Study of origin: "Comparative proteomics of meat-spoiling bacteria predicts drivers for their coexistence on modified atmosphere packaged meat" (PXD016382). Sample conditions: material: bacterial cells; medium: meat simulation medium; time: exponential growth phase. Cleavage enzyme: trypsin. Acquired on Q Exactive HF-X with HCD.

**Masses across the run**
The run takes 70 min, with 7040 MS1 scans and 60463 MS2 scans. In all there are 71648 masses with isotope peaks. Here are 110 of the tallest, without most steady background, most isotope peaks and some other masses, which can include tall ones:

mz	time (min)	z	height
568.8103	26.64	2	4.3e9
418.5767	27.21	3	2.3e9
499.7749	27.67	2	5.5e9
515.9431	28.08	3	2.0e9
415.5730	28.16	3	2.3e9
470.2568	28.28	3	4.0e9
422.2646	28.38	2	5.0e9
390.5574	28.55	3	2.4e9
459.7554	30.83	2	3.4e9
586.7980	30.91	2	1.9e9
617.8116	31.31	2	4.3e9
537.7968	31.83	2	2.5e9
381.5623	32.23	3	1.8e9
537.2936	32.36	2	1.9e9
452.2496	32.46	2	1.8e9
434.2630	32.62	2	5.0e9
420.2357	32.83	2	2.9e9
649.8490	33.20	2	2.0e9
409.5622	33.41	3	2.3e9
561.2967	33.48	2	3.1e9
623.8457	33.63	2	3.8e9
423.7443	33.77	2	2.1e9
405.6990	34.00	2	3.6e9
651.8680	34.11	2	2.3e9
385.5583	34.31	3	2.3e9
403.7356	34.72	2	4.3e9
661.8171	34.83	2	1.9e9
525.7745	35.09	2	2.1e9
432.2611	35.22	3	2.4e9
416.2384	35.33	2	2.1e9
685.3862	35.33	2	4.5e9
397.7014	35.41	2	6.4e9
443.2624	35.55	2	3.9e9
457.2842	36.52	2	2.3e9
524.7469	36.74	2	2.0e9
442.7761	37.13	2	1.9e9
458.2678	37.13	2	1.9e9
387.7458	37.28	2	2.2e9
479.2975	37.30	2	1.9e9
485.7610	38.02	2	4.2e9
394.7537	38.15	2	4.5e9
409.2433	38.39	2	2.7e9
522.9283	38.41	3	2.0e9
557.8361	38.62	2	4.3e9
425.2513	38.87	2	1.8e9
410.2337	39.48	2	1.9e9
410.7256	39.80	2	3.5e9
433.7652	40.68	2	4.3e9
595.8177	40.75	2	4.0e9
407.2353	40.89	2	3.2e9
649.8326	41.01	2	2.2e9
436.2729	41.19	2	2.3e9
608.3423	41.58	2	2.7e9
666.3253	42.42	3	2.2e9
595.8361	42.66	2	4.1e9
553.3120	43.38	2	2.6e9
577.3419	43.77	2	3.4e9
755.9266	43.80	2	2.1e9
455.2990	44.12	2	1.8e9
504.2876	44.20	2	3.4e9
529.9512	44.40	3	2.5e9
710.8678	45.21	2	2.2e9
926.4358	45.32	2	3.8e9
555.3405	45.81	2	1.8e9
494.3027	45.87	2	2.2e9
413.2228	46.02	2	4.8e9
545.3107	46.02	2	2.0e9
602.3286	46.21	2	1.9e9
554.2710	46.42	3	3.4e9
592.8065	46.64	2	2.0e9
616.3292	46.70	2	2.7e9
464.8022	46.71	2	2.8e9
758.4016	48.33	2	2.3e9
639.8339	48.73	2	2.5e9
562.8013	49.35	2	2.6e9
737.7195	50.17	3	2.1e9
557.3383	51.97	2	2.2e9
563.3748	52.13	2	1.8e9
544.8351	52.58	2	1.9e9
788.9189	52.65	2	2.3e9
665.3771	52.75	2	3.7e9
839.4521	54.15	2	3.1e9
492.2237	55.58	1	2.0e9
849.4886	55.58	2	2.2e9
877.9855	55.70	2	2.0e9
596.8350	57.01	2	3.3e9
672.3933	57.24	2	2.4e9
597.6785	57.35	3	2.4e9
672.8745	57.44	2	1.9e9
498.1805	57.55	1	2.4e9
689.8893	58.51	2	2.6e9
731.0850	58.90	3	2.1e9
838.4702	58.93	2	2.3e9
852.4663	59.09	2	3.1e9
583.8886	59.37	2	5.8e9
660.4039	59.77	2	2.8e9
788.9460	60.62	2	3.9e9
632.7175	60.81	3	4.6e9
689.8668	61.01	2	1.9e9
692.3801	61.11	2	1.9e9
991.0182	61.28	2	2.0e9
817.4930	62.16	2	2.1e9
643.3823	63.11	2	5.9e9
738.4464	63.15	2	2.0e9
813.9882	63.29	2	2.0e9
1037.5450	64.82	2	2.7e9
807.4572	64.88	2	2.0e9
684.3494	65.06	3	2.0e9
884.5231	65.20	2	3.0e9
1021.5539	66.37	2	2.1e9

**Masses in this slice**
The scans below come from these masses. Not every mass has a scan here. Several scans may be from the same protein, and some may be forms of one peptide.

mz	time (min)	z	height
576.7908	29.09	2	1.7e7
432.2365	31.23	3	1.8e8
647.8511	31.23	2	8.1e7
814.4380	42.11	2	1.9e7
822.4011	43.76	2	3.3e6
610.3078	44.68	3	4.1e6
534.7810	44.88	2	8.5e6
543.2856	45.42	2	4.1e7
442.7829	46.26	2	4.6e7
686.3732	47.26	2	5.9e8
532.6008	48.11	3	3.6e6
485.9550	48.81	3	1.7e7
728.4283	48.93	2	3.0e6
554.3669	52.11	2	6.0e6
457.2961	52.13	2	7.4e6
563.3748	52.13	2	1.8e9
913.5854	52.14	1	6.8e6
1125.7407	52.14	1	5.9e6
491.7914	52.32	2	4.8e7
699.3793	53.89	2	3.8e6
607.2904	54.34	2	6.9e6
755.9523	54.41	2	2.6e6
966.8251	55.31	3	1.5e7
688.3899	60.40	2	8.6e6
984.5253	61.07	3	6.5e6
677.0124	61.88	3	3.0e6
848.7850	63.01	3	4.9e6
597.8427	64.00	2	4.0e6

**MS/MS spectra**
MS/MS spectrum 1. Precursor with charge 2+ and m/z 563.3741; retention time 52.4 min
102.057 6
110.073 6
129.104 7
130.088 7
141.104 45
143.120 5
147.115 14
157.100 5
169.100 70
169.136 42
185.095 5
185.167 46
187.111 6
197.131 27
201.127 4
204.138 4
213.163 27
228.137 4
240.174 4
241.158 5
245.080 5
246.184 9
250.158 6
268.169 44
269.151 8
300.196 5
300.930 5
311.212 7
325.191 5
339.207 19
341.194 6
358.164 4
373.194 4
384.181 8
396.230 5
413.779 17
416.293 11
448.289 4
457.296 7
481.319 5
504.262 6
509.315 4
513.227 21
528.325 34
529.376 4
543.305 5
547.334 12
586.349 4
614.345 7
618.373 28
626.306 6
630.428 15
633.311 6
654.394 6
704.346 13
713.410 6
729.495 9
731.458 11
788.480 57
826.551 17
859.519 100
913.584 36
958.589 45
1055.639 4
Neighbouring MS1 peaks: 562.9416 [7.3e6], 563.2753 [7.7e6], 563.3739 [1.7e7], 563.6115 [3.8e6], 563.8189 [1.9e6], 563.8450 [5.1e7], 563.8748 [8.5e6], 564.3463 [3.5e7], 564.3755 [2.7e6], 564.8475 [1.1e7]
Peaks accounted for: 147.115 is y1+ +K; 529.376 is y5+; 630.428 is y6+ +T; 729.495 is y7+ +V; 826.551 is y8+ +P; 413.779 is y8++; 913.584 is y9+ +S; 457.296 is y9++; 213.163 is b2+ +IV; 300.196 is b3+ +S; 654.394 is b7+; 129.104 is y1-H2O+; 130.088 is y1-NH3+; 448.289 is y9-H2O++; 185.167 is a2+
Hits:
#1 IVSPVTGVLIK - very strong, 99%

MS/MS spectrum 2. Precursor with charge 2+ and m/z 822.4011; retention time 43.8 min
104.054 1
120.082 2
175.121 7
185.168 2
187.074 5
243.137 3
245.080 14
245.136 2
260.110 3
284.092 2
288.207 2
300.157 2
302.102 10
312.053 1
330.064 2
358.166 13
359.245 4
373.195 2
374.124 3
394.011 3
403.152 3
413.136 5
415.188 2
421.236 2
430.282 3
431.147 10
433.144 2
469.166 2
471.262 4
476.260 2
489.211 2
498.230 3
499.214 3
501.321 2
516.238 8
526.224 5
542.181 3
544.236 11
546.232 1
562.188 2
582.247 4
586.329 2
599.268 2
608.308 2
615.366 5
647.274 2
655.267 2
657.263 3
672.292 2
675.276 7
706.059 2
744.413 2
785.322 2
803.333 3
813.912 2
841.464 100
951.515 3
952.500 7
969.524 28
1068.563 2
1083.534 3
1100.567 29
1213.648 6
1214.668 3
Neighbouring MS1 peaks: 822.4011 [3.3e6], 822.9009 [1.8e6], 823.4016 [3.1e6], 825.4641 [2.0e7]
Peaks accounted for: 175.121 is y1+ +R; 288.207 is y2+ +I; 359.245 is y3+ +A; 430.282 is y4+ +A; 501.321 is y5+ +A; 615.366 is y6+ +N; 744.413 is y7+ +E; 841.464 is y8+ +P; 421.236 is y8++; 969.524 is y9+ +Q; 1100.567 is y10+ +M; 1213.648 is y11+ +L; 187.074 is b2+ +GE; 302.102 is b3+ +D; 431.147 is b4+ +E; 544.236 is b5+ +L; 675.276 is b6+ +M; 803.333 is b7+ +Q; 951.515 is y9-H2O+; 952.500 is y9-NH3+; 476.260 is y9-H2O++; 1083.534 is y10-NH3+; 284.092 is b3-H2O+; 413.136 is b4-H2O+; 526.224 is b5-H2O+; 657.263 is b6-H2O+; 785.322 is b7-H2O+; 403.152 is a4+; 516.238 is a5+; 243.137 is internal EL; 245.080 is internal ED; 245.136 is internal LM; 260.110 is internal MQ; 358.166 is internal DEL; 373.195 is internal LMQ; 374.124 is internal EDE; 489.211 is internal DELM; 104.054 is imm(M)
Hits:
#1 GEDELMQPENAAAIR - very strong, 99%

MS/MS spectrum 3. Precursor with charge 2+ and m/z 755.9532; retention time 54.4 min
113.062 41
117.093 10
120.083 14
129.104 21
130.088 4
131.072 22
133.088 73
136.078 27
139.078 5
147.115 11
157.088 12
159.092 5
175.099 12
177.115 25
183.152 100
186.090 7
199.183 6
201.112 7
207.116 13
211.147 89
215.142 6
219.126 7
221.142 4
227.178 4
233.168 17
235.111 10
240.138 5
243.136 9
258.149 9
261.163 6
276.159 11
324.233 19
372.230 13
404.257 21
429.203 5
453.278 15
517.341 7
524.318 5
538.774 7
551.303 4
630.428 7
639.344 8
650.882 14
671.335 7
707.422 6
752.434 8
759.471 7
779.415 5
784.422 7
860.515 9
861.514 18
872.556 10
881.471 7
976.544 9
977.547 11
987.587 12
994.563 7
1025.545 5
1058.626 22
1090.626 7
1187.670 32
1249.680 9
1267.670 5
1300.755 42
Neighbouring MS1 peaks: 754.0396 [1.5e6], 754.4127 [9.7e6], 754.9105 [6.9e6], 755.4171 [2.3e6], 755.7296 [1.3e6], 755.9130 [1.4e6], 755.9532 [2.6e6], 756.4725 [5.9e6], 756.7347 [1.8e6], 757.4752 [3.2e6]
Peaks accounted for: 147.115 is y1+ +K; 276.159 is y2+ +E; 404.257 is y3+ +K; 517.341 is y4+ +I; 630.428 is y5+ +L; 759.471 is y6+ +E; 872.556 is y7+ +L; 987.587 is y8+ +D; 1058.626 is y9+ +A; 1187.670 is y10+ +E; 1300.755 is y11+ +I; 650.882 is y11++; 707.422 is y12++ +I; 211.147 is b2+ +PI; 324.233 is b3+ +I; 453.278 is b4+ +E; 524.318 is b5+ +A; 639.344 is b6+ +D; 752.434 is b7+ +L; 881.471 is b8+ +E; 994.563 is b9+ +L; 129.104 is y1-H2O+; 130.088 is y1-NH3+; 258.149 is y2-H2O+; 976.544 is b9-H2O+; 183.152 is a2+; 199.183 is internal II-CO; 215.142 is internal IE-CO; 227.178 is internal II; 243.136 is internal IE; 429.203 is internal IEAD; 977.547 is b9-H2O+ isotope
Hits:
#1 PIIEADLELIKEK - very strong, 99%

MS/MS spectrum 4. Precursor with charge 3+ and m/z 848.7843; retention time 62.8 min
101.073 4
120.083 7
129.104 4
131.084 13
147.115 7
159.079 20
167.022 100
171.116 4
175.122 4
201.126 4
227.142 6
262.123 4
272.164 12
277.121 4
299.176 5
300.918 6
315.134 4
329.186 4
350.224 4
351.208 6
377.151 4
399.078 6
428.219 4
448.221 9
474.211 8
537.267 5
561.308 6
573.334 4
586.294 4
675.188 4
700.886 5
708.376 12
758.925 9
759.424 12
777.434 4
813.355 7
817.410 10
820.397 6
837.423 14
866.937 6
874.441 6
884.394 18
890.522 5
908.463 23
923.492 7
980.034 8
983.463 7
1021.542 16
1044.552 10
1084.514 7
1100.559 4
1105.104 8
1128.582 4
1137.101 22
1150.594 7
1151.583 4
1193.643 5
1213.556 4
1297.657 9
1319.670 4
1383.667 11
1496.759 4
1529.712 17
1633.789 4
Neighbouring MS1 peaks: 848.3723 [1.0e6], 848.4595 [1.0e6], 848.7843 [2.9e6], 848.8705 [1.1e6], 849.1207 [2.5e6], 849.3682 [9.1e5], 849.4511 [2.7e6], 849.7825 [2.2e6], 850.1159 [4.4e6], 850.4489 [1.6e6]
Peaks accounted for: 147.115 is y1+ +K; 351.208 is y3+ +GF; 813.355 is y7+; 884.394 is y8+ +A; 983.463 is y9+ +V; 1084.514 is y10+ +T; 1213.556 is y11+ +E; 1383.667 is y13+ +GL; 1496.759 is y14+ +I; 817.410 is y15++ +H; 866.937 is y16++ +V; 923.492 is y17++ +L; 980.034 is y18++ +I; 1044.552 is y19++ +E; 1137.101 is y21++ +GQ; 1193.643 is y22++ +L; 159.079 is b2+ +SA; 272.164 is b3+ +L; 329.186 is b4+ +G; 586.294 is b6+ +QE; 129.104 is y1-H2O+; 820.397 is y8-CH4SO+; 1319.670 is y13-CH4SO+; 1128.582 is y21-NH3++; 131.084 is a2+; 299.176 is internal LGQ; 315.134 is internal GQE; 350.224 is internal LVH; 428.219 is internal LGQE; 101.073 is imm(Q); 120.083 is imm(F)
Hits:
#1 SALGQEILVHIGLETVAM[Oxidation]EGEGFK - very strong, 99%

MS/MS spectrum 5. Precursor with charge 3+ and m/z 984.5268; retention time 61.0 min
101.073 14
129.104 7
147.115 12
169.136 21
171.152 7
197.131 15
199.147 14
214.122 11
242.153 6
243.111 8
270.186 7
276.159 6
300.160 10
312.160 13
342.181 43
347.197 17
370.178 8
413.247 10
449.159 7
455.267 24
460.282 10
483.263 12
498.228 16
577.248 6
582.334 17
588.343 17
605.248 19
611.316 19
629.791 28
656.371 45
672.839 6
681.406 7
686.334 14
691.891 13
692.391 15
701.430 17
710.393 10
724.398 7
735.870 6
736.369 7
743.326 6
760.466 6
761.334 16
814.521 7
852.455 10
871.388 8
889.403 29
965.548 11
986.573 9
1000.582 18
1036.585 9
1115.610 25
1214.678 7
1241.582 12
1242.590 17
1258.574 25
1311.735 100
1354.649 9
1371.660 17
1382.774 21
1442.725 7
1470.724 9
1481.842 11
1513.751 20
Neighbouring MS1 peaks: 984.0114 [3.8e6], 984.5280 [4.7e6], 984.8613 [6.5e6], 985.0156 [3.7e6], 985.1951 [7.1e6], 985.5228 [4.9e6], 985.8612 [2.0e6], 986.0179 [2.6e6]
Peaks accounted for: 147.115 is y1+ +K; 276.159 is y2+ +E; 347.197 is y3+ +A; 460.282 is y4+ +I; 588.343 is y5+ +Q; 701.430 is y6+ +I; 814.521 is y7+ +I; 1000.582 is y9+ +GE; 1115.610 is y10+ +D; 1214.678 is y11+ +V; 1311.735 is y12+ +P; 656.371 is y12++; 1382.774 is y13+ +A; 691.891 is y13++; 1481.842 is y14+ +V; 449.159 is b4+; 605.248 is b6+ +GV; 889.403 is b9+ +GVQ; 1258.574 is b13+; 1371.660 is b14+ +I; 1470.724 is b15+ +V; 129.104 is y1-H2O+; 743.326 is b8-H2O+; 871.388 is b9-H2O+; 1442.725 is a15+; 169.136 is internal PV-CO; 171.152 is internal VV-CO; 197.131 is internal PV; 199.147 is internal VV; 214.122 is internal GVG; 242.153 is internal IQ; 270.186 is internal GIV; 300.160 is internal GEI; 312.160 is internal PVD; 370.178 is internal PTNG; 413.247 is internal GEII; 483.263 is internal PTNGI; 498.228 is internal PVDGE; 582.334 is internal PTNGIV; 611.316 is internal PVDGEI; 101.073 is imm(Q); 692.391 is y13++ isotope
Hits:
#1 MMGEGVGVQPTNGIVVAPVDGEIIQIAEK - very strong, 99%

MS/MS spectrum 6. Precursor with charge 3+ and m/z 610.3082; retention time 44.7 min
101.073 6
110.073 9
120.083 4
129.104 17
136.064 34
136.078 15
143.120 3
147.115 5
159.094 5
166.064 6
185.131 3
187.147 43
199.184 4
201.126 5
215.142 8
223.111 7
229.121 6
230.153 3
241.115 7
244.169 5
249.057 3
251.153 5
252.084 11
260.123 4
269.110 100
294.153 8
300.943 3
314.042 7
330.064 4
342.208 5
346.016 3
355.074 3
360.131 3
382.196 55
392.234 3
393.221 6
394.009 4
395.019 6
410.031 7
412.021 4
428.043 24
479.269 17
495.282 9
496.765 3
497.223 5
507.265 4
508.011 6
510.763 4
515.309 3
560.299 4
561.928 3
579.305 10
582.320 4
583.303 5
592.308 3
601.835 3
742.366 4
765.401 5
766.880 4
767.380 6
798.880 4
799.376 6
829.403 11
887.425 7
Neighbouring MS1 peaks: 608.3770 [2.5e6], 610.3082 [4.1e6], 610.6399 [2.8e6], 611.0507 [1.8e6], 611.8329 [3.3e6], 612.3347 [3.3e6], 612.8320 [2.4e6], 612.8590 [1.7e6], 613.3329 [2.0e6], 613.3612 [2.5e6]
Peaks accounted for: 147.115 is y1+ +K; 294.153 is y2+ +M[Oxidation]; 393.221 is y3+ +V; 579.305 is y4+ +W; 742.366 is y5+ +Y; 829.403 is y6+ +S; 215.142 is b2+ +TI; 887.425 is b8+; 129.104 is y1-H2O+; 230.153 is y2-CH4SO+; 515.309 is y4-CH4SO+; 765.401 is y6-CH4SO+; 798.880 is y13-H2O++; 799.376 is y13-NH3++; 187.147 is a2+; 101.073 is imm(Q); 136.078 is imm(Y); 159.094 is imm(W)
Hits:
#1 TIQEKDDGISYWVM[Oxidation]K - very strong, 99%

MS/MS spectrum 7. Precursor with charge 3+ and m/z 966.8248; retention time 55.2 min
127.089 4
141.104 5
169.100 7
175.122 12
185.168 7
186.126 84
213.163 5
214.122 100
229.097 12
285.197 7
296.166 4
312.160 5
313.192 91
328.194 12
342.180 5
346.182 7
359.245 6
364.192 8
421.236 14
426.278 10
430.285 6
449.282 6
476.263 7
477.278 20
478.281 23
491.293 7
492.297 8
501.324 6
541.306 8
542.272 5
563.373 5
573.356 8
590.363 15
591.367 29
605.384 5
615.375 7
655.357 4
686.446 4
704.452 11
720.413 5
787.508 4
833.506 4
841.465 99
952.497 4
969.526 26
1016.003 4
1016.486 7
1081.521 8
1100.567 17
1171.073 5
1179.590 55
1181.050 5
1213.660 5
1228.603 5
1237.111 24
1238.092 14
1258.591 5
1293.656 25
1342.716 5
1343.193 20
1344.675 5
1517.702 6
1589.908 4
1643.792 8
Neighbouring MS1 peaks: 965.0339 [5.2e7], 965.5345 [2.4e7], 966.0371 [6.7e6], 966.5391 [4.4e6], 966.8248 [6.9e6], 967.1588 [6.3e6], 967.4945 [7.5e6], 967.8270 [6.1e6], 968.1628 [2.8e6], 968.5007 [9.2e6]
Against scan 2, the neutral mass is about 1254.66 Da heavier. Shared peaks include scan 2's y3+, y4+, y5+, y8+, y8++, y9+, y10+ and y11+.
Peaks accounted for: 175.122 is y1+ +R; 359.245 is y3+ +AI; 430.285 is y4+ +A; 501.324 is y5+ +A; 841.465 is y8+ +PEN; 421.236 is y8++; 969.526 is y9+ +Q; 1100.567 is y10+ +M; 1213.660 is y11+ +L; 1643.792 is y15+; 1016.003 is y18++ +VC[Carbamidomethyl]K; 1081.521 is y19++ +M; 1179.590 is y21++ +PV; 214.122 is b2+ +NV; 313.192 is b3+ +V; 426.278 is b4+ +I; 541.306 is b5+ +D; 364.192 is y7-NH3++; 952.497 is y9-NH3+; 476.263 is y9-H2O++; 542.272 is y10-NH3++; 1171.073 is y21-NH3++; 296.166 is b3-NH3+; 186.126 is a2+; 285.197 is a3+; 185.168 is internal VI-CO; 213.163 is internal VI; 312.160 is internal DPV; 328.194 is internal VID
Hits:
#1 NVVIDPVMVC[Carbamidomethyl]KGEDELMQPENAAAIR - very strong, 99%

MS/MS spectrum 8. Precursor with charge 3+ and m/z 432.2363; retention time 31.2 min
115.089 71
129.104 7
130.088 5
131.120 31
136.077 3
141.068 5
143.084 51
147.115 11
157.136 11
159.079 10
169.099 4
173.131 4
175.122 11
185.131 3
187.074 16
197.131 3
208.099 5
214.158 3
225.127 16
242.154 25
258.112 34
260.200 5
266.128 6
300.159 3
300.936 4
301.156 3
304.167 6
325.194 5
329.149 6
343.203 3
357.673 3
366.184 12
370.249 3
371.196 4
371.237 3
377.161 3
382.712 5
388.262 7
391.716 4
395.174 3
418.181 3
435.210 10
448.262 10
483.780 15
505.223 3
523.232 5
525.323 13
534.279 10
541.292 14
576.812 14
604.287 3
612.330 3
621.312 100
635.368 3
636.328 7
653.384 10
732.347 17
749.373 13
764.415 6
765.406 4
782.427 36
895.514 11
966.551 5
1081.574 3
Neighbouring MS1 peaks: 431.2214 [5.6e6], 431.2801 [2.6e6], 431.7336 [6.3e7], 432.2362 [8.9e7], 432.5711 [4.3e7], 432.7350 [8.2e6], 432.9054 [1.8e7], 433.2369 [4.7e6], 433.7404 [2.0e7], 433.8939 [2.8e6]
Peaks accounted for: 147.115 is y1+ +K; 260.200 is y2+ +L; 388.262 is y3+ +Q; 525.323 is y4+ +H; 653.384 is y5+ +Q; 782.427 is y6+ +E; 391.716 is y6++; 895.514 is y7+ +I; 448.262 is y7++; 966.551 is y8+ +A; 483.780 is y8++; 1081.574 is y9+ +D; 541.292 is y9++; 576.812 is y10++ +A; 612.330 is y11++ +A; 143.084 is b2+ +AA; 329.149 is b4+ +AD; 129.104 is y1-H2O+; 130.088 is y1-NH3+; 370.249 is y3-H2O+; 371.237 is y3-NH3+; 764.415 is y6-H2O+; 765.406 is y6-NH3+; 382.712 is y6-H2O++; 115.089 is a2+; 301.156 is a4+; 157.136 is internal AI-CO; 159.079 is internal AD-CO; 185.131 is internal AI; 187.074 is internal AD; 214.158 is internal QL-CO; 242.154 is internal QL; 258.112 is internal EQ; 266.128 is internal QH; 300.159 is internal DAI; 371.196 is internal IEQ; 377.161 is internal EQH-H2O; 395.174 is internal EQH; 523.232 is internal EQHQ
Hits:
#1 AAADAIEQHQLK - very strong, 99%

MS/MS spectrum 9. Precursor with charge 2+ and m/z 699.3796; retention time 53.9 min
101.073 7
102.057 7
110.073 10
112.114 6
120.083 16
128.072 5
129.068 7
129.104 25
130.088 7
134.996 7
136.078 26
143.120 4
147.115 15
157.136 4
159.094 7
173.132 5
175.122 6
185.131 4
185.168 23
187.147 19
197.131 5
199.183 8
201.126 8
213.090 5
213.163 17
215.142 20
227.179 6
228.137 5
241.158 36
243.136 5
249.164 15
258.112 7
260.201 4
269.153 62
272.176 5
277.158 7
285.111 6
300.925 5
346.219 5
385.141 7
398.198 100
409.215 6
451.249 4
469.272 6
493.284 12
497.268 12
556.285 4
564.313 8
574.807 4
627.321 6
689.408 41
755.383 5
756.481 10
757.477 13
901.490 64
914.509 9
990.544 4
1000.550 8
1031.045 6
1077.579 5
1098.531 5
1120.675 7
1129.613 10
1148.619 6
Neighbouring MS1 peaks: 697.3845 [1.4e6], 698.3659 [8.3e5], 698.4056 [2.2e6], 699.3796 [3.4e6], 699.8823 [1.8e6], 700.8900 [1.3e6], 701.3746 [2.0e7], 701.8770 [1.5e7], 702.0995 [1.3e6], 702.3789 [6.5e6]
Peaks accounted for: 147.115 is y1+ +K; 493.284 is y4+ +FAQ; 689.408 is y6+ +PV; 901.490 is y8+ +PD; 451.249 is y8++; 1129.613 is y10+ +EV; 269.153 is b2+ +[Delta:H(2)C(2)]-IE; 398.198 is b3+ +E; 497.268 is b4+ +V; 129.104 is y1-H2O+; 130.088 is y1-NH3+; 112.114 is a1+; 241.158 is a2+; 469.272 is a4+; 197.131 is internal VP; 213.090 is internal PD; 409.215 is internal VPDP; 556.285 is internal PDPVF; 627.321 is internal PDPVFA; 101.073 is imm(Q); 102.057 is imm(E); 120.083 is imm(F)
Hits:
#1 [Delta:H(2)C(2)]-IEEVPDPVFAQK - strong, 85%
#2 something unlisted - very weak, 15%

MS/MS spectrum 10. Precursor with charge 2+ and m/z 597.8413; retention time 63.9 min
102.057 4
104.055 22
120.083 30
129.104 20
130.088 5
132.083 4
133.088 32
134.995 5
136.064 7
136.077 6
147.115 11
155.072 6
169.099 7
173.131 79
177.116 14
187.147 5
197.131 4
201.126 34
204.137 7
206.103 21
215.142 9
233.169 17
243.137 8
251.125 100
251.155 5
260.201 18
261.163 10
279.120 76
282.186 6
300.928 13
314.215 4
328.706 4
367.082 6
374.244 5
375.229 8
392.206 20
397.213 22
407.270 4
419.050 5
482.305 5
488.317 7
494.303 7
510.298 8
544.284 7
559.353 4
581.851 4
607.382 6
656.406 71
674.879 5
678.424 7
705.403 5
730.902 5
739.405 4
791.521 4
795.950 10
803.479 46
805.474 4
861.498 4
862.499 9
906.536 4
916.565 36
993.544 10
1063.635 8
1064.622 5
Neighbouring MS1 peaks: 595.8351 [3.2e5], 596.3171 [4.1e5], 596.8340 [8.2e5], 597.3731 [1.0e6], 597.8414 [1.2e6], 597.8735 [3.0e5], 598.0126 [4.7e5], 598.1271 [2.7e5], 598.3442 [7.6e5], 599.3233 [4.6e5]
Peaks accounted for: 147.115 is y1+ +K; 260.201 is y2+ +L; 375.229 is y3+ +D; 488.317 is y4+ +I; 559.353 is y5+ +A; 656.406 is y6+ +P; 328.706 is y6++; 803.479 is y7+ +F; 916.565 is y8+ +I; 1063.635 is y9+ +F; 279.120 is b2+ +MF; 392.206 is b3+ +I; 129.104 is y1-H2O+; 130.088 is y1-NH3+; 251.125 is a2+; 169.099 is internal PA; 233.169 is internal FI-CO; 261.163 is internal FI; 282.186 is internal PAI; 397.213 is internal PAID; 510.298 is internal PAIDL; 104.055 is imm(M); 120.083 is imm(F)
Hits:
#1 MFIFPAIDLK - very strong, 99%
Probable second peptide in the scan: SLLEADKQDLALSFLK (3+), giving 201.126 is b2+; 407.270 is y3+; 494.303 is y4+; 678.424 is y6+; 906.536 is y8+

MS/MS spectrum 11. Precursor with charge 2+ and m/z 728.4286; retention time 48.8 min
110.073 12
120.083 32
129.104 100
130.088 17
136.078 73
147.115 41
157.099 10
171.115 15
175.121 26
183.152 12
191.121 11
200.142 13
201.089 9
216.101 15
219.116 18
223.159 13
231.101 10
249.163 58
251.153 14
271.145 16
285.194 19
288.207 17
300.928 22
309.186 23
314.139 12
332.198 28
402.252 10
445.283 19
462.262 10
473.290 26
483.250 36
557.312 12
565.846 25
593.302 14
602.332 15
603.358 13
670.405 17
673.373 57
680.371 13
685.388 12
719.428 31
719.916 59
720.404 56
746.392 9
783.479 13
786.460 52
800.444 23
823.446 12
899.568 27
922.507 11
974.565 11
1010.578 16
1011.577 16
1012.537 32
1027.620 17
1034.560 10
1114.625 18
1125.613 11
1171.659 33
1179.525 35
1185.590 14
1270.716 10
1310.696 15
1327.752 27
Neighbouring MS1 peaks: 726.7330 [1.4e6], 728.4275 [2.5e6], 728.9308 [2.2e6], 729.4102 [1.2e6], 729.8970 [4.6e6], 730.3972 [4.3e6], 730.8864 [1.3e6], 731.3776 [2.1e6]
Peaks accounted for: 175.121 is y1+ +R; 402.252 is y3+ +LN; 473.290 is y4+ +A; 602.332 is y5+ +E; 673.373 is y6+ +A; 786.460 is y7+ +I; 1171.659 is y11+; 1327.752 is y13+ +GV; 285.194 is b3+ +KGV; 557.312 is b6+ +GSQ; 783.479 is b8+ +LI; 1010.578 is y9-NH3+; 719.428 is precursor-H2O++; 719.916 is precursor-NH3++; 1011.577 is y9-NH3+ isotope
Hits:
#1 KGVGSQLIAEALNR - very strong, 99%

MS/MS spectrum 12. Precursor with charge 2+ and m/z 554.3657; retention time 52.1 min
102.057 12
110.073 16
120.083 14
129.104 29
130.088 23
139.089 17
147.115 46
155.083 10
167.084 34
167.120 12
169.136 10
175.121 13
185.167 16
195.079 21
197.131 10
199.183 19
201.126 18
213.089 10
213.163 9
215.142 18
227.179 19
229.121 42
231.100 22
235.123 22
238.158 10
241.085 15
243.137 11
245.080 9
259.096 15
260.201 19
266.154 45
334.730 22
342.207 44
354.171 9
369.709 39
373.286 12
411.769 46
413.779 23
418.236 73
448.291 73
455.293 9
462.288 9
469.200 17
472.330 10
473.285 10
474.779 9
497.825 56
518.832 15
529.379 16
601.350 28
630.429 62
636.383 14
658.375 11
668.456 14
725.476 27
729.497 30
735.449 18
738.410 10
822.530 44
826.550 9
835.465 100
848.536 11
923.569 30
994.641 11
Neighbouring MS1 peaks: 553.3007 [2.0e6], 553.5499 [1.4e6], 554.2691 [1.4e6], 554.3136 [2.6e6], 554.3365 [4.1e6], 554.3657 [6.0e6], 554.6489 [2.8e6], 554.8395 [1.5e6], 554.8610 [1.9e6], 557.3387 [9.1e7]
Against scan 1, this peptide measures about 18.02 Da lighter. Shared peaks include that scan's b2+, y1+, y5+, y6+, y7+, y8+ and y8++. Shifted by that mass, divided by the ion's charge: that scan's b7+ to 636.383, y9++ to 448.291.
Peaks accounted for: 147.115 is y1+ +K; 260.201 is y2+ +I; 373.286 is y3+ +L; 529.379 is y5+ +GV; 630.429 is y6+ +T; 729.497 is y7+ +V; 826.550 is y8+ +P; 413.779 is y8++; 448.291 is y9++ +S[Dehydrated]; 994.641 is y10+ +V; 497.825 is y10++; 213.163 is b2+ +IV; 636.383 is b7+; 735.449 is b8+ +V; 848.536 is b9+ +L; 129.104 is y1-H2O+; 130.088 is y1-NH3+; 185.167 is a2+; 266.154 is internal VS[Dehydrated]P
Hits:
#1 IVS[Dehydrated]PVTGVLIK - strong, 90%

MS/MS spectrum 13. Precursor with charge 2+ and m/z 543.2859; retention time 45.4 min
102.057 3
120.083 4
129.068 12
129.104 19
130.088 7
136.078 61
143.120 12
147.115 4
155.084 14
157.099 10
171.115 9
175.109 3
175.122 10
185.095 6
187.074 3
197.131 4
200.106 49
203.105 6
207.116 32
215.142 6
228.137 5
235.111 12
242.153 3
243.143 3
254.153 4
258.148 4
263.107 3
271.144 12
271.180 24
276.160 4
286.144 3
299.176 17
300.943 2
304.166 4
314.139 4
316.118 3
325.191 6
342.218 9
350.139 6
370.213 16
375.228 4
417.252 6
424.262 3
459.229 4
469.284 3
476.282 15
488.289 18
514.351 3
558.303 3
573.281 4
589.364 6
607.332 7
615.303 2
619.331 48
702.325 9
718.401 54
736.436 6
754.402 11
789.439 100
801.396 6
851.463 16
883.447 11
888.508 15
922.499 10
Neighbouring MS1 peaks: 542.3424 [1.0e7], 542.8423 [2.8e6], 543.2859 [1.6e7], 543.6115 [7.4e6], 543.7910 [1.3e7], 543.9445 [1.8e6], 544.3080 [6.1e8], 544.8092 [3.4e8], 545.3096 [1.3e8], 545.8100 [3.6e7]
Peaks accounted for: 147.115 is y1+ +K; 276.160 is y2+ +E; 375.228 is y3+ +V; 476.282 is y4+ +T; 589.364 is y5+ +I; 736.436 is y6+ +F; 851.463 is y7+ +D; 922.499 is y8+ +A; 235.111 is b2+ +YA; 350.139 is b3+ +D; 129.104 is y1-H2O+; 130.088 is y1-NH3+; 258.148 is y2-H2O+; 207.116 is a2+; 102.057 is imm(E); 120.083 is imm(F); 136.078 is imm(Y)
Hits:
#1 YADFITVEK - very strong, 99%

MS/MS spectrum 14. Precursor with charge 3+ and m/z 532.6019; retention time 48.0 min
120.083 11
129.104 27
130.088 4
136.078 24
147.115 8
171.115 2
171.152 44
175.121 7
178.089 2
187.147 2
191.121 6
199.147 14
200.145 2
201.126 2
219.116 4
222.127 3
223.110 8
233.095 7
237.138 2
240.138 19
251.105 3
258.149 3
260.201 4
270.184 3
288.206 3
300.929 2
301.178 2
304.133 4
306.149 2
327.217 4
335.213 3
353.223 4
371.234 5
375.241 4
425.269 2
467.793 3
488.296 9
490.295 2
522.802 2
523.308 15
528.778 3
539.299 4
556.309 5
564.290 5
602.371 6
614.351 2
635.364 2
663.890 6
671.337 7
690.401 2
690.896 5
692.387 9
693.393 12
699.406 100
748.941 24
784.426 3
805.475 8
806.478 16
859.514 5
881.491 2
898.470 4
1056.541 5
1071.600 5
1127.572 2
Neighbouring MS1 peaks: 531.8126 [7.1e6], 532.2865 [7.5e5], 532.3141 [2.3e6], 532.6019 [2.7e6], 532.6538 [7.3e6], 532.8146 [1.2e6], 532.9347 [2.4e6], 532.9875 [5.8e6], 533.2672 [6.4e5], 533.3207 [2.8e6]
Peaks accounted for: 175.121 is y1+ +R; 288.206 is y2+ +L; 425.269 is y3+ +H; 556.309 is y4+ +M; 671.337 is y5+ +D; 784.426 is y6+ +L; 898.470 is y7+ +N; 1056.541 is y9+ +GT; 528.778 is y9++; 1127.572 is y10+ +A; 564.290 is y10++; 251.105 is b2+ +YS; 233.095 is b2-H2O+; 304.133 is b3-H2O+; 223.110 is a2+; 120.083 is imm(F); 136.078 is imm(Y)
Hits:
#1 YSAFAGTNLDMHLR - very strong, 99%
Probable second peptide in the scan: VVAVRPDGSLNISLR (3+), giving 199.147 is b2+; 270.184 is b3+; 375.241 is y3+; 602.371 is y5+; 859.514 is y8+; 881.491 is b9+

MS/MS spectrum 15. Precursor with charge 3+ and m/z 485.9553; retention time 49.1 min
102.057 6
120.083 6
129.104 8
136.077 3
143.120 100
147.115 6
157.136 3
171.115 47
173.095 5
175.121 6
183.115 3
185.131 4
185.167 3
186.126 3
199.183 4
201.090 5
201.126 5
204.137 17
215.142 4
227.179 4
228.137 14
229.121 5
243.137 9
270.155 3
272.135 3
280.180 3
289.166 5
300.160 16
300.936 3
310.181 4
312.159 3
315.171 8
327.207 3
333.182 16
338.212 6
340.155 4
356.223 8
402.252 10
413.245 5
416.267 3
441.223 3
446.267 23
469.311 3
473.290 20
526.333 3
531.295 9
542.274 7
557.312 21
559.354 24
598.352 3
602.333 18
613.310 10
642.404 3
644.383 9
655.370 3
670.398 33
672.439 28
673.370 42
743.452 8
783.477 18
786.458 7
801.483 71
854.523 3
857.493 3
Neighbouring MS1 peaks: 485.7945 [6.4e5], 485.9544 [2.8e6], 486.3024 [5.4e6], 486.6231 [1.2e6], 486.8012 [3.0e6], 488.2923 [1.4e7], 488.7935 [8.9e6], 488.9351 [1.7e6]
Same neutral mass as scan 11, in a different charge state and at about the same time. The peaks in common include that scan's b6+, b8+, y1+, y3+, y4+, y5+, y6+ and y7+.
Peaks accounted for: 175.121 is y1+ +R; 289.166 is y2+ +N; 402.252 is y3+ +L; 473.290 is y4+ +A; 602.333 is y5+ +E; 673.370 is y6+ +A; 786.458 is y7+ +I; 186.126 is b2+ +KG; 557.312 is b6+; 670.398 is b7+ +L; 783.477 is b8+ +I; 854.523 is b9+ +A; 655.370 is y13-H2O++; 270.155 is b6-H2O++; 642.404 is a7+; 102.057 is imm(E)
Hits:
#1 KGVGSQLIAEALNR - very strong, 99%
Probable second peptide in the scan: AVELLLEGK (2+), giving 147.115 is y1+; 171.115 is b2+; 204.137 is y2+; 300.160 is b3+; 333.182 is y3+; 413.245 is b4+; 446.267 is y4+; 526.333 is b5+; 559.354 is y5+; 672.439 is y6+; 801.483 is y7+

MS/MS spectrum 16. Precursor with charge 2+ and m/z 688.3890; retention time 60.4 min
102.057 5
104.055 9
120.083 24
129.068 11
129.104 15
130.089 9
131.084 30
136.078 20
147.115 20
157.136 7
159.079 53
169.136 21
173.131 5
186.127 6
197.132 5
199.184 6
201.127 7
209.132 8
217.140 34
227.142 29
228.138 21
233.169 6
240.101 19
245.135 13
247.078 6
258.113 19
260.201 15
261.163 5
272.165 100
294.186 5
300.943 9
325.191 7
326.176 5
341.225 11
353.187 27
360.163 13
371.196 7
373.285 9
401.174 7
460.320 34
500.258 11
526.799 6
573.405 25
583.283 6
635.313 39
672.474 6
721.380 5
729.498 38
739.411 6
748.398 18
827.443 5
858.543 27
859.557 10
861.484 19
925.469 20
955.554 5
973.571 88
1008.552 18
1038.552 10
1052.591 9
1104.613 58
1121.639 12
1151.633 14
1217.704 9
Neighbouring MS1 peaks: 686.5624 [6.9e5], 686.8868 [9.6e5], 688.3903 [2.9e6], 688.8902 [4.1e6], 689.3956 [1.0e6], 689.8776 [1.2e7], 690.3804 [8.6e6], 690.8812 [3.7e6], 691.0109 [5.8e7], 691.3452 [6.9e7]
Peaks accounted for: 147.115 is y1+ +K; 260.201 is y2+ +L; 373.285 is y3+ +L; 460.320 is y4+ +S; 573.405 is y5+ +I; 672.474 is y6+ +V; 729.498 is y7+ +G; 858.543 is y8+ +E; 973.571 is y9+ +D; 1104.613 is y10+ +M; 1217.704 is y11+ +L; 159.079 is b2+ +SA; 272.165 is b3+ +L; 129.104 is y1-H2O+; 130.089 is y1-NH3+; 955.554 is y9-H2O+; 131.084 is a2+; 173.131 is internal IS-CO; 201.127 is internal IS; 217.140 is internal LM-CO; 245.135 is internal LM; 247.078 is internal MD; 360.163 is internal LMD; 401.174 is internal DEGV; 102.057 is imm(E); 104.055 is imm(M)
Hits:
#1 SALMDEGVISLLK - very strong, 99%

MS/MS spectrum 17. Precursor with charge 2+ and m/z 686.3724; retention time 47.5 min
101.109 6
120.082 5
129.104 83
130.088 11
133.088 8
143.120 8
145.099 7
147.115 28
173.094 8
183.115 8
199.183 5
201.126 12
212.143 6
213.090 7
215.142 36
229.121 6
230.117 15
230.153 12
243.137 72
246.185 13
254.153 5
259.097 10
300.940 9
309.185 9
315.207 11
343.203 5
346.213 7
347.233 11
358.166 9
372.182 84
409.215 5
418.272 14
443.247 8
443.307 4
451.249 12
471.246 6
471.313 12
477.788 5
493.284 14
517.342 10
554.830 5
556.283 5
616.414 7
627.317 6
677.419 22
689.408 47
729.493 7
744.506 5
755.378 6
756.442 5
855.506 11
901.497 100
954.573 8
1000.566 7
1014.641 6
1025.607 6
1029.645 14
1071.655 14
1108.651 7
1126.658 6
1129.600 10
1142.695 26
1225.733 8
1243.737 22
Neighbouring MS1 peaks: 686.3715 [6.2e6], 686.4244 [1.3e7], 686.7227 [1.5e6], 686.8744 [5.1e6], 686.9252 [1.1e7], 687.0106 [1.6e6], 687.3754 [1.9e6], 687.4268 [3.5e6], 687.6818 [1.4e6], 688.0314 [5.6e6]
Compared with scan 9, the neutral mass is about 26.01 Da lighter. Recurring here: scan 9's y1+, y4+, y6+, y8+, y8++ and y10+. Shifted by that mass: that scan's b2+ to 243.137, b3+ to 372.182.
Peaks accounted for: 147.115 is y1+ +K; 346.213 is y3+ +AQ; 493.284 is y4+ +F; 689.408 is y6+ +PV; 901.497 is y8+ +PD; 451.249 is y8++; 1000.566 is y9+ +V; 1129.600 is y10+ +E; 243.137 is b2+ +IE; 372.182 is b3+ +E; 129.104 is y1-H2O+; 130.088 is y1-NH3+; 215.142 is a2+; 358.166 is internal EEV; 409.215 is internal VPDP; 556.283 is internal PDPVF; 101.109 is imm(K); 120.082 is imm(F)
Hits:
#1 IEEVPDPVFAQK - very strong, 99%
Probable second peptide in the scan: KTAGIGDIVVATVK (2+), giving 230.153 is b2+; 246.185 is y2+; 347.233 is y3+; 418.272 is y4+; 517.342 is y5+; 616.414 is y6+; 729.493 is y7+; 855.506 is b9+; 954.573 is b10+; 1025.607 is b11+; 1071.655 is y11+; 1126.658 is b12+; 1142.695 is y12+; 1225.733 is b13+; 1243.737 is y13+

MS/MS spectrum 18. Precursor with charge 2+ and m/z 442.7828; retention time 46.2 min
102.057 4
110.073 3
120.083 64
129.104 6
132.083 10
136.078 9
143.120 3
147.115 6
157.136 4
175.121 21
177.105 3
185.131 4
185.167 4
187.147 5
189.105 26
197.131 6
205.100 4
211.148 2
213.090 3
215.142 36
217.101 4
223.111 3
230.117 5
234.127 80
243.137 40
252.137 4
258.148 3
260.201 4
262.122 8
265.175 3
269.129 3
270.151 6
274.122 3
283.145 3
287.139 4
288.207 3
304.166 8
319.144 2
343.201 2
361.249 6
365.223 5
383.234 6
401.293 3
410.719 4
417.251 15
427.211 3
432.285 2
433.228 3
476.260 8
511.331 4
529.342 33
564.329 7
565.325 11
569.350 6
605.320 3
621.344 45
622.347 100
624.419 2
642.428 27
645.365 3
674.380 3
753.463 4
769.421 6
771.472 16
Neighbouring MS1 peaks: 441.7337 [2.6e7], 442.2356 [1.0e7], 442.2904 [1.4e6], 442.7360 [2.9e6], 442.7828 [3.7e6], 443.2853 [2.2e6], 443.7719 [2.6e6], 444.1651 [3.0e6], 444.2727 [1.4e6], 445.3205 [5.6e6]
Peaks accounted for: 147.115 is y1+ +K; 260.201 is y2+ +L; 361.249 is y3+ +T; 432.285 is y4+ +A; 529.342 is y5+ +P; 265.175 is y5++; 642.428 is y6+ +L; 771.472 is y7+ +E; 243.137 is b2+ +IE; 129.104 is y1-H2O+; 511.331 is y5-H2O+; 624.419 is y6-H2O+; 753.463 is y7-H2O+; 215.142 is a2+; 252.137 is internal PAT-H2O; 270.151 is internal PAT; 383.234 is internal LPAT; 102.057 is imm(E)
Hits:
#1 IELPATLK - very strong, 99%

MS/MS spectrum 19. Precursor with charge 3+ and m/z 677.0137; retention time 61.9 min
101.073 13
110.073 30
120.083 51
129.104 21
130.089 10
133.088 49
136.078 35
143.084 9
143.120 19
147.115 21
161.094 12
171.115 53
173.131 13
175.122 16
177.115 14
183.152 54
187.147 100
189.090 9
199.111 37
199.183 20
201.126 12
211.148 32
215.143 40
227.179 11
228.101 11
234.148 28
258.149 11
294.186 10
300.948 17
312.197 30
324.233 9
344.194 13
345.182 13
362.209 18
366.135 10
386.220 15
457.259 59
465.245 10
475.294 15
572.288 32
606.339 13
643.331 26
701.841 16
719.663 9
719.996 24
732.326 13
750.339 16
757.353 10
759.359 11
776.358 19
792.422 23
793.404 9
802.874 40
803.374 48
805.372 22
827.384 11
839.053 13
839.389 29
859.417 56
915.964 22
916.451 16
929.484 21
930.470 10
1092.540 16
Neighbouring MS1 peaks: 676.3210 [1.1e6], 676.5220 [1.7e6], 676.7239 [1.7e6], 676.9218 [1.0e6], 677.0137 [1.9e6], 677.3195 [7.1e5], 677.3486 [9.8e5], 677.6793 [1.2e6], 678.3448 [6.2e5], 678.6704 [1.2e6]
Peaks accounted for: 147.115 is y1+ +K; 234.148 is y2+ +S; 362.209 is y3+ +Q; 475.294 is y4+ +I; 606.339 is y5+ +M; 792.422 is y6+ +W; 929.484 is y7+ +H; 465.245 is y7++; 1092.540 is y8+ +Y; 701.841 is y10++ +YF; 759.359 is y11++ +D; 802.874 is y12++ +S; 859.417 is y13++ +L; 915.964 is y14++ +I; 643.331 is y15+++ +P; 199.111 is b2+ +TP; 312.197 is b3+ +I; 129.104 is y1-H2O+; 130.089 is y1-NH3+; 344.194 is y3-H2O+; 345.182 is y3-NH3+; 294.186 is b3-H2O+; 171.115 is a2+; 173.131 is internal LS-CO; 183.152 is internal PI-CO; 199.183 is internal IL-CO; 201.126 is internal LS; 211.148 is internal PI; 227.179 is internal IL; 324.233 is internal PIL; 366.135 is internal SDY; 101.073 is imm(Q); 110.073 is imm(H); 120.083 is imm(F); 136.078 is imm(Y); 803.374 is y12++ isotope
Hits:
#1 TPILSDYFYHWMIQSK - very strong, 99%

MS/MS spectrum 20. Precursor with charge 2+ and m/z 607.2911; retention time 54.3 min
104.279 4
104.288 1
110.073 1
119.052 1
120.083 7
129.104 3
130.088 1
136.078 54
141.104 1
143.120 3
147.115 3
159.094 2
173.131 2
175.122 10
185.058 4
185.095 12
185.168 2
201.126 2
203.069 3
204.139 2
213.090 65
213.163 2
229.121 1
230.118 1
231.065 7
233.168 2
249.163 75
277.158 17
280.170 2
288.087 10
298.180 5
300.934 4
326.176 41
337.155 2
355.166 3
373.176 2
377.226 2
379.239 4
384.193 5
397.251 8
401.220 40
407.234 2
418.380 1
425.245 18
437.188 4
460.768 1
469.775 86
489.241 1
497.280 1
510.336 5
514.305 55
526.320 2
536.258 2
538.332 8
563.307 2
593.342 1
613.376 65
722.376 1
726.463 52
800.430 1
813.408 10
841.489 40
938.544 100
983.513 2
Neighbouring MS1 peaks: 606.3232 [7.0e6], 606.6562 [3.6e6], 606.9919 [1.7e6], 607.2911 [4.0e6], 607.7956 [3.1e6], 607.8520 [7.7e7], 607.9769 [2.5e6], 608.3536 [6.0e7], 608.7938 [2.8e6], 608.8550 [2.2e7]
Peaks accounted for: 147.115 is y1+ +K; 377.226 is y3+ +VM; 563.307 is y4+ +W; 813.408 is y6+ +SY; 983.513 is y8+ +GI; 231.065 is b2+ +DD; 288.087 is b3+ +G; 129.104 is y1-H2O+; 130.088 is y1-NH3+; 203.069 is a2+; 136.078 is imm(Y); 159.094 is imm(W)
Hits:
#1 DDGISYWVMK - strong, 90%

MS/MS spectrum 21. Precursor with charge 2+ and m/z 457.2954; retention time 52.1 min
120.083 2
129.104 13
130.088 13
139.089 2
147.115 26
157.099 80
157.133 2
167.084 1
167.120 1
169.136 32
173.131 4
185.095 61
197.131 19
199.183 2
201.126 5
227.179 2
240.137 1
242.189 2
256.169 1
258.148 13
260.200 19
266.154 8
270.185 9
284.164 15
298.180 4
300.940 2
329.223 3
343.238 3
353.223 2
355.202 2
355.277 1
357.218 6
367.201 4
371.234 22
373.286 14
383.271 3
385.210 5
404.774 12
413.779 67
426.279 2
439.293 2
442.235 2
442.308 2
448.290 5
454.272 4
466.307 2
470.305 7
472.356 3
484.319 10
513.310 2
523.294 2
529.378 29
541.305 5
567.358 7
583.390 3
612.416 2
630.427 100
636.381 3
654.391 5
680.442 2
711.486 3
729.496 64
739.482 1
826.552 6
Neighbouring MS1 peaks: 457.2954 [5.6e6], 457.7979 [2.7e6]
Relative to scan 1, the neutral mass is about 212.16 Da lighter. The two peak together, so the shorter may have broken off the longer in the ion source. The peaks in common include that scan's y1+, y5+, y6+, y7+, y8+ and y8++. Moved by the same mass: that scan's b7+ to 442.235 (b5+ here).
Peaks accounted for: 147.115 is y1+ +K; 260.200 is y2+ +I; 373.286 is y3+ +L; 472.356 is y4+ +V; 529.378 is y5+ +G; 630.427 is y6+ +T; 729.496 is y7+ +V; 826.552 is y8+ +P; 413.779 is y8++; 185.095 is b2+ +SP; 284.164 is b3+ +V; 385.210 is b4+ +T; 442.235 is b5+ +G; 541.305 is b6+ +V; 654.391 is b7+ +L; 129.104 is y1-H2O+; 130.088 is y1-NH3+; 242.189 is y2-H2O+; 355.277 is y3-H2O+; 612.416 is y6-H2O+; 711.486 is y7-H2O+; 404.774 is y8-H2O++; 167.084 is b2-H2O+; 266.154 is b3-H2O+; 367.201 is b4-H2O+; 523.294 is b6-H2O+; 636.381 is b7-H2O+; 157.099 is a2+; 256.169 is a3+; 357.218 is a4+; 513.310 is a6+; 448.290 is precursor-H2O++; 169.136 is internal PV-CO; 173.131 is internal VT-CO; 197.131 is internal PV; 199.183 is internal LI-CO; 201.126 is internal VT; 227.179 is internal LI; 240.137 is internal VTG-H2O; 258.148 is internal VTG; 270.185 is internal GVL; 298.180 is internal PVT; 355.202 is internal PVTG; 371.234 is internal TGVL; 383.271 is internal GVLI; 454.272 is internal PVTGV; 567.358 is internal PVTGVL
Hits:
#1 SPVTGVLIK - very strong, 99%

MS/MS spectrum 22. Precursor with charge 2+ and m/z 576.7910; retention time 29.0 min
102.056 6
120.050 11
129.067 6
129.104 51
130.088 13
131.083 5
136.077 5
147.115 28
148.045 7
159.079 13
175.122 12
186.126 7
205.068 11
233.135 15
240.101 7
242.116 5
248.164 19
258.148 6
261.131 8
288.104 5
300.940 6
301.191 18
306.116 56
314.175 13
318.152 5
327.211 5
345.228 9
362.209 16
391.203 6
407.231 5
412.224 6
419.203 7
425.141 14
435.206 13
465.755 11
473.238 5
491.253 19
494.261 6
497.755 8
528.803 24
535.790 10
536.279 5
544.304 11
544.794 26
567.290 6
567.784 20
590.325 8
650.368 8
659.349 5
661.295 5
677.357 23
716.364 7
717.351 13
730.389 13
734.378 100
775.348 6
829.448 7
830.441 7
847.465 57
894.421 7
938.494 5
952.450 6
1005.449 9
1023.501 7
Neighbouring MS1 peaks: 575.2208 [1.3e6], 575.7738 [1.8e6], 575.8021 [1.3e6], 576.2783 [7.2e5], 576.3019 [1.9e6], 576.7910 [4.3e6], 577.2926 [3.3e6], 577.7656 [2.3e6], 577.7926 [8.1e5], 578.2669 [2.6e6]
Peaks accounted for: 147.115 is y1+ +K; 248.164 is y2+ +T; 362.209 is y3+ +N; 491.253 is y4+ +E; 590.325 is y5+ +V; 677.357 is y6+ +S; 734.378 is y7+ +G; 847.465 is y8+ +L; 497.755 is y9++ +M[Oxidation]; 159.079 is b2+ +TG; 306.116 is b3+ +M[Oxidation]; 419.203 is b4+ +L; 129.104 is y1-H2O+; 130.088 is y1-NH3+; 473.238 is y4-H2O+; 659.349 is y6-H2O+; 716.364 is y7-H2O+; 717.351 is y7-NH3+; 829.448 is y8-H2O+; 830.441 is y8-NH3+; 465.755 is y9-CH4SO++; 242.116 is b3-CH4SO+; 288.104 is b3-H2O+; 412.224 is b5-CH4SO+; 131.083 is a2+; 544.794 is precursor-CH4SO++; 567.784 is precursor-H2O++; 205.068 is internal GM[Oxidation]; 233.135 is internal M[Oxidation]L-CO; 258.148 is internal LGS; 261.131 is internal M[Oxidation]L; 318.152 is internal GM[Oxidation]L; 102.056 is imm(E)
Hits:
#1 TGM[Oxidation]LGSVENTK - very strong, 99%

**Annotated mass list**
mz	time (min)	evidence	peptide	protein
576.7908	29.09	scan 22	TGM[Oxidation]LGSVENTK	thiD
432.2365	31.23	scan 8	AAADAIEQHQLK	thiD
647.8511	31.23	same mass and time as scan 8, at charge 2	AAADAIEQHQLK	thiD
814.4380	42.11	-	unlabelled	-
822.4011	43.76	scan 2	GEDELMQPENAAAIR	thiD
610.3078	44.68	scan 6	TIQEKDDGISYWVM[Oxidation]K	N-acetyltransferase (A0A291KI78)
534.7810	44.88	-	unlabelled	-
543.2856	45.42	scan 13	YADFITVEK	Putative N-terminal domain scaffold protein Nfu/NifU (A0A1D2LA25)
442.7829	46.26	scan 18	IELPATLK	N-acetyltransferase (A0A291KI78)
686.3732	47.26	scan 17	IEEVPDPVFAQK	ypqE
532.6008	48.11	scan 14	YSAFAGTNLDMHLR	pncA
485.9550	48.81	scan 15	KGVGSQLIAEALNR	N-acetyltransferase (A0A291KI78)
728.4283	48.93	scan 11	KGVGSQLIAEALNR	N-acetyltransferase (A0A291KI78)
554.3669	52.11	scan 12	IVS[Dehydrated]PVTGVLIK	ypqE
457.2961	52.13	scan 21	SPVTGVLIK	ypqE
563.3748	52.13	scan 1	IVSPVTGVLIK	ypqE
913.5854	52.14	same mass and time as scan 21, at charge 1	SPVTGVLIK	ypqE
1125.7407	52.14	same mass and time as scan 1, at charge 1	IVSPVTGVLIK	ypqE
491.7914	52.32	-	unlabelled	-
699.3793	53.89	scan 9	[Delta:H(2)C(2)]-IEEVPDPVFAQK	ypqE
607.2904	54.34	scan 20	DDGISYWVMK	N-acetyltransferase (A0A291KI78)
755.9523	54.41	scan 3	PIIEADLELIKEK	ypqE
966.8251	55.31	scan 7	NVVIDPVMVC[Carbamidomethyl]KGEDELMQPENAAAIR	thiD
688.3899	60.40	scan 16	SALMDEGVISLLK	Antitermination protein BlgG (A0A1D2KK67)
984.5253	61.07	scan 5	MMGEGVGVQPTNGIVVAPVDGEIIQIAEK	ypqE
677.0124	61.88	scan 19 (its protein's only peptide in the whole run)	TPILSDYFYHWMIQSK	Colicin V production membrane protein, CvpA (A0A1D2L3R9) (rests on one peptide)
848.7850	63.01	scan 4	SALGQEILVHIGLETVAM[Oxidation]EGEGFK	ypqE
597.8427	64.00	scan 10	MFIFPAIDLK	hisA

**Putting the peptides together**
- Scans 1, 3, 4, 5, 9, 12, 17 and 21: 6 peptides of PTS glucose transporter subunit IIA (ypqE, A0A1D2KY84). These scans cover residues 17-68, 77-100 and 114-126 of its 167 residues.
- Scans 2, 7, 8 and 22: 4 peptides of pyridoxal kinase (thiD, A0A1D2L2T2). These scans cover residues 80-128 of its 270 residues.
- Scans 6, 11, 15, 18 and 20: 4 peptides of N-acetyltransferase (CNY62_09515, A0A291KI78). These scans cover residues 83-104 and 124-138 of its 141 residues.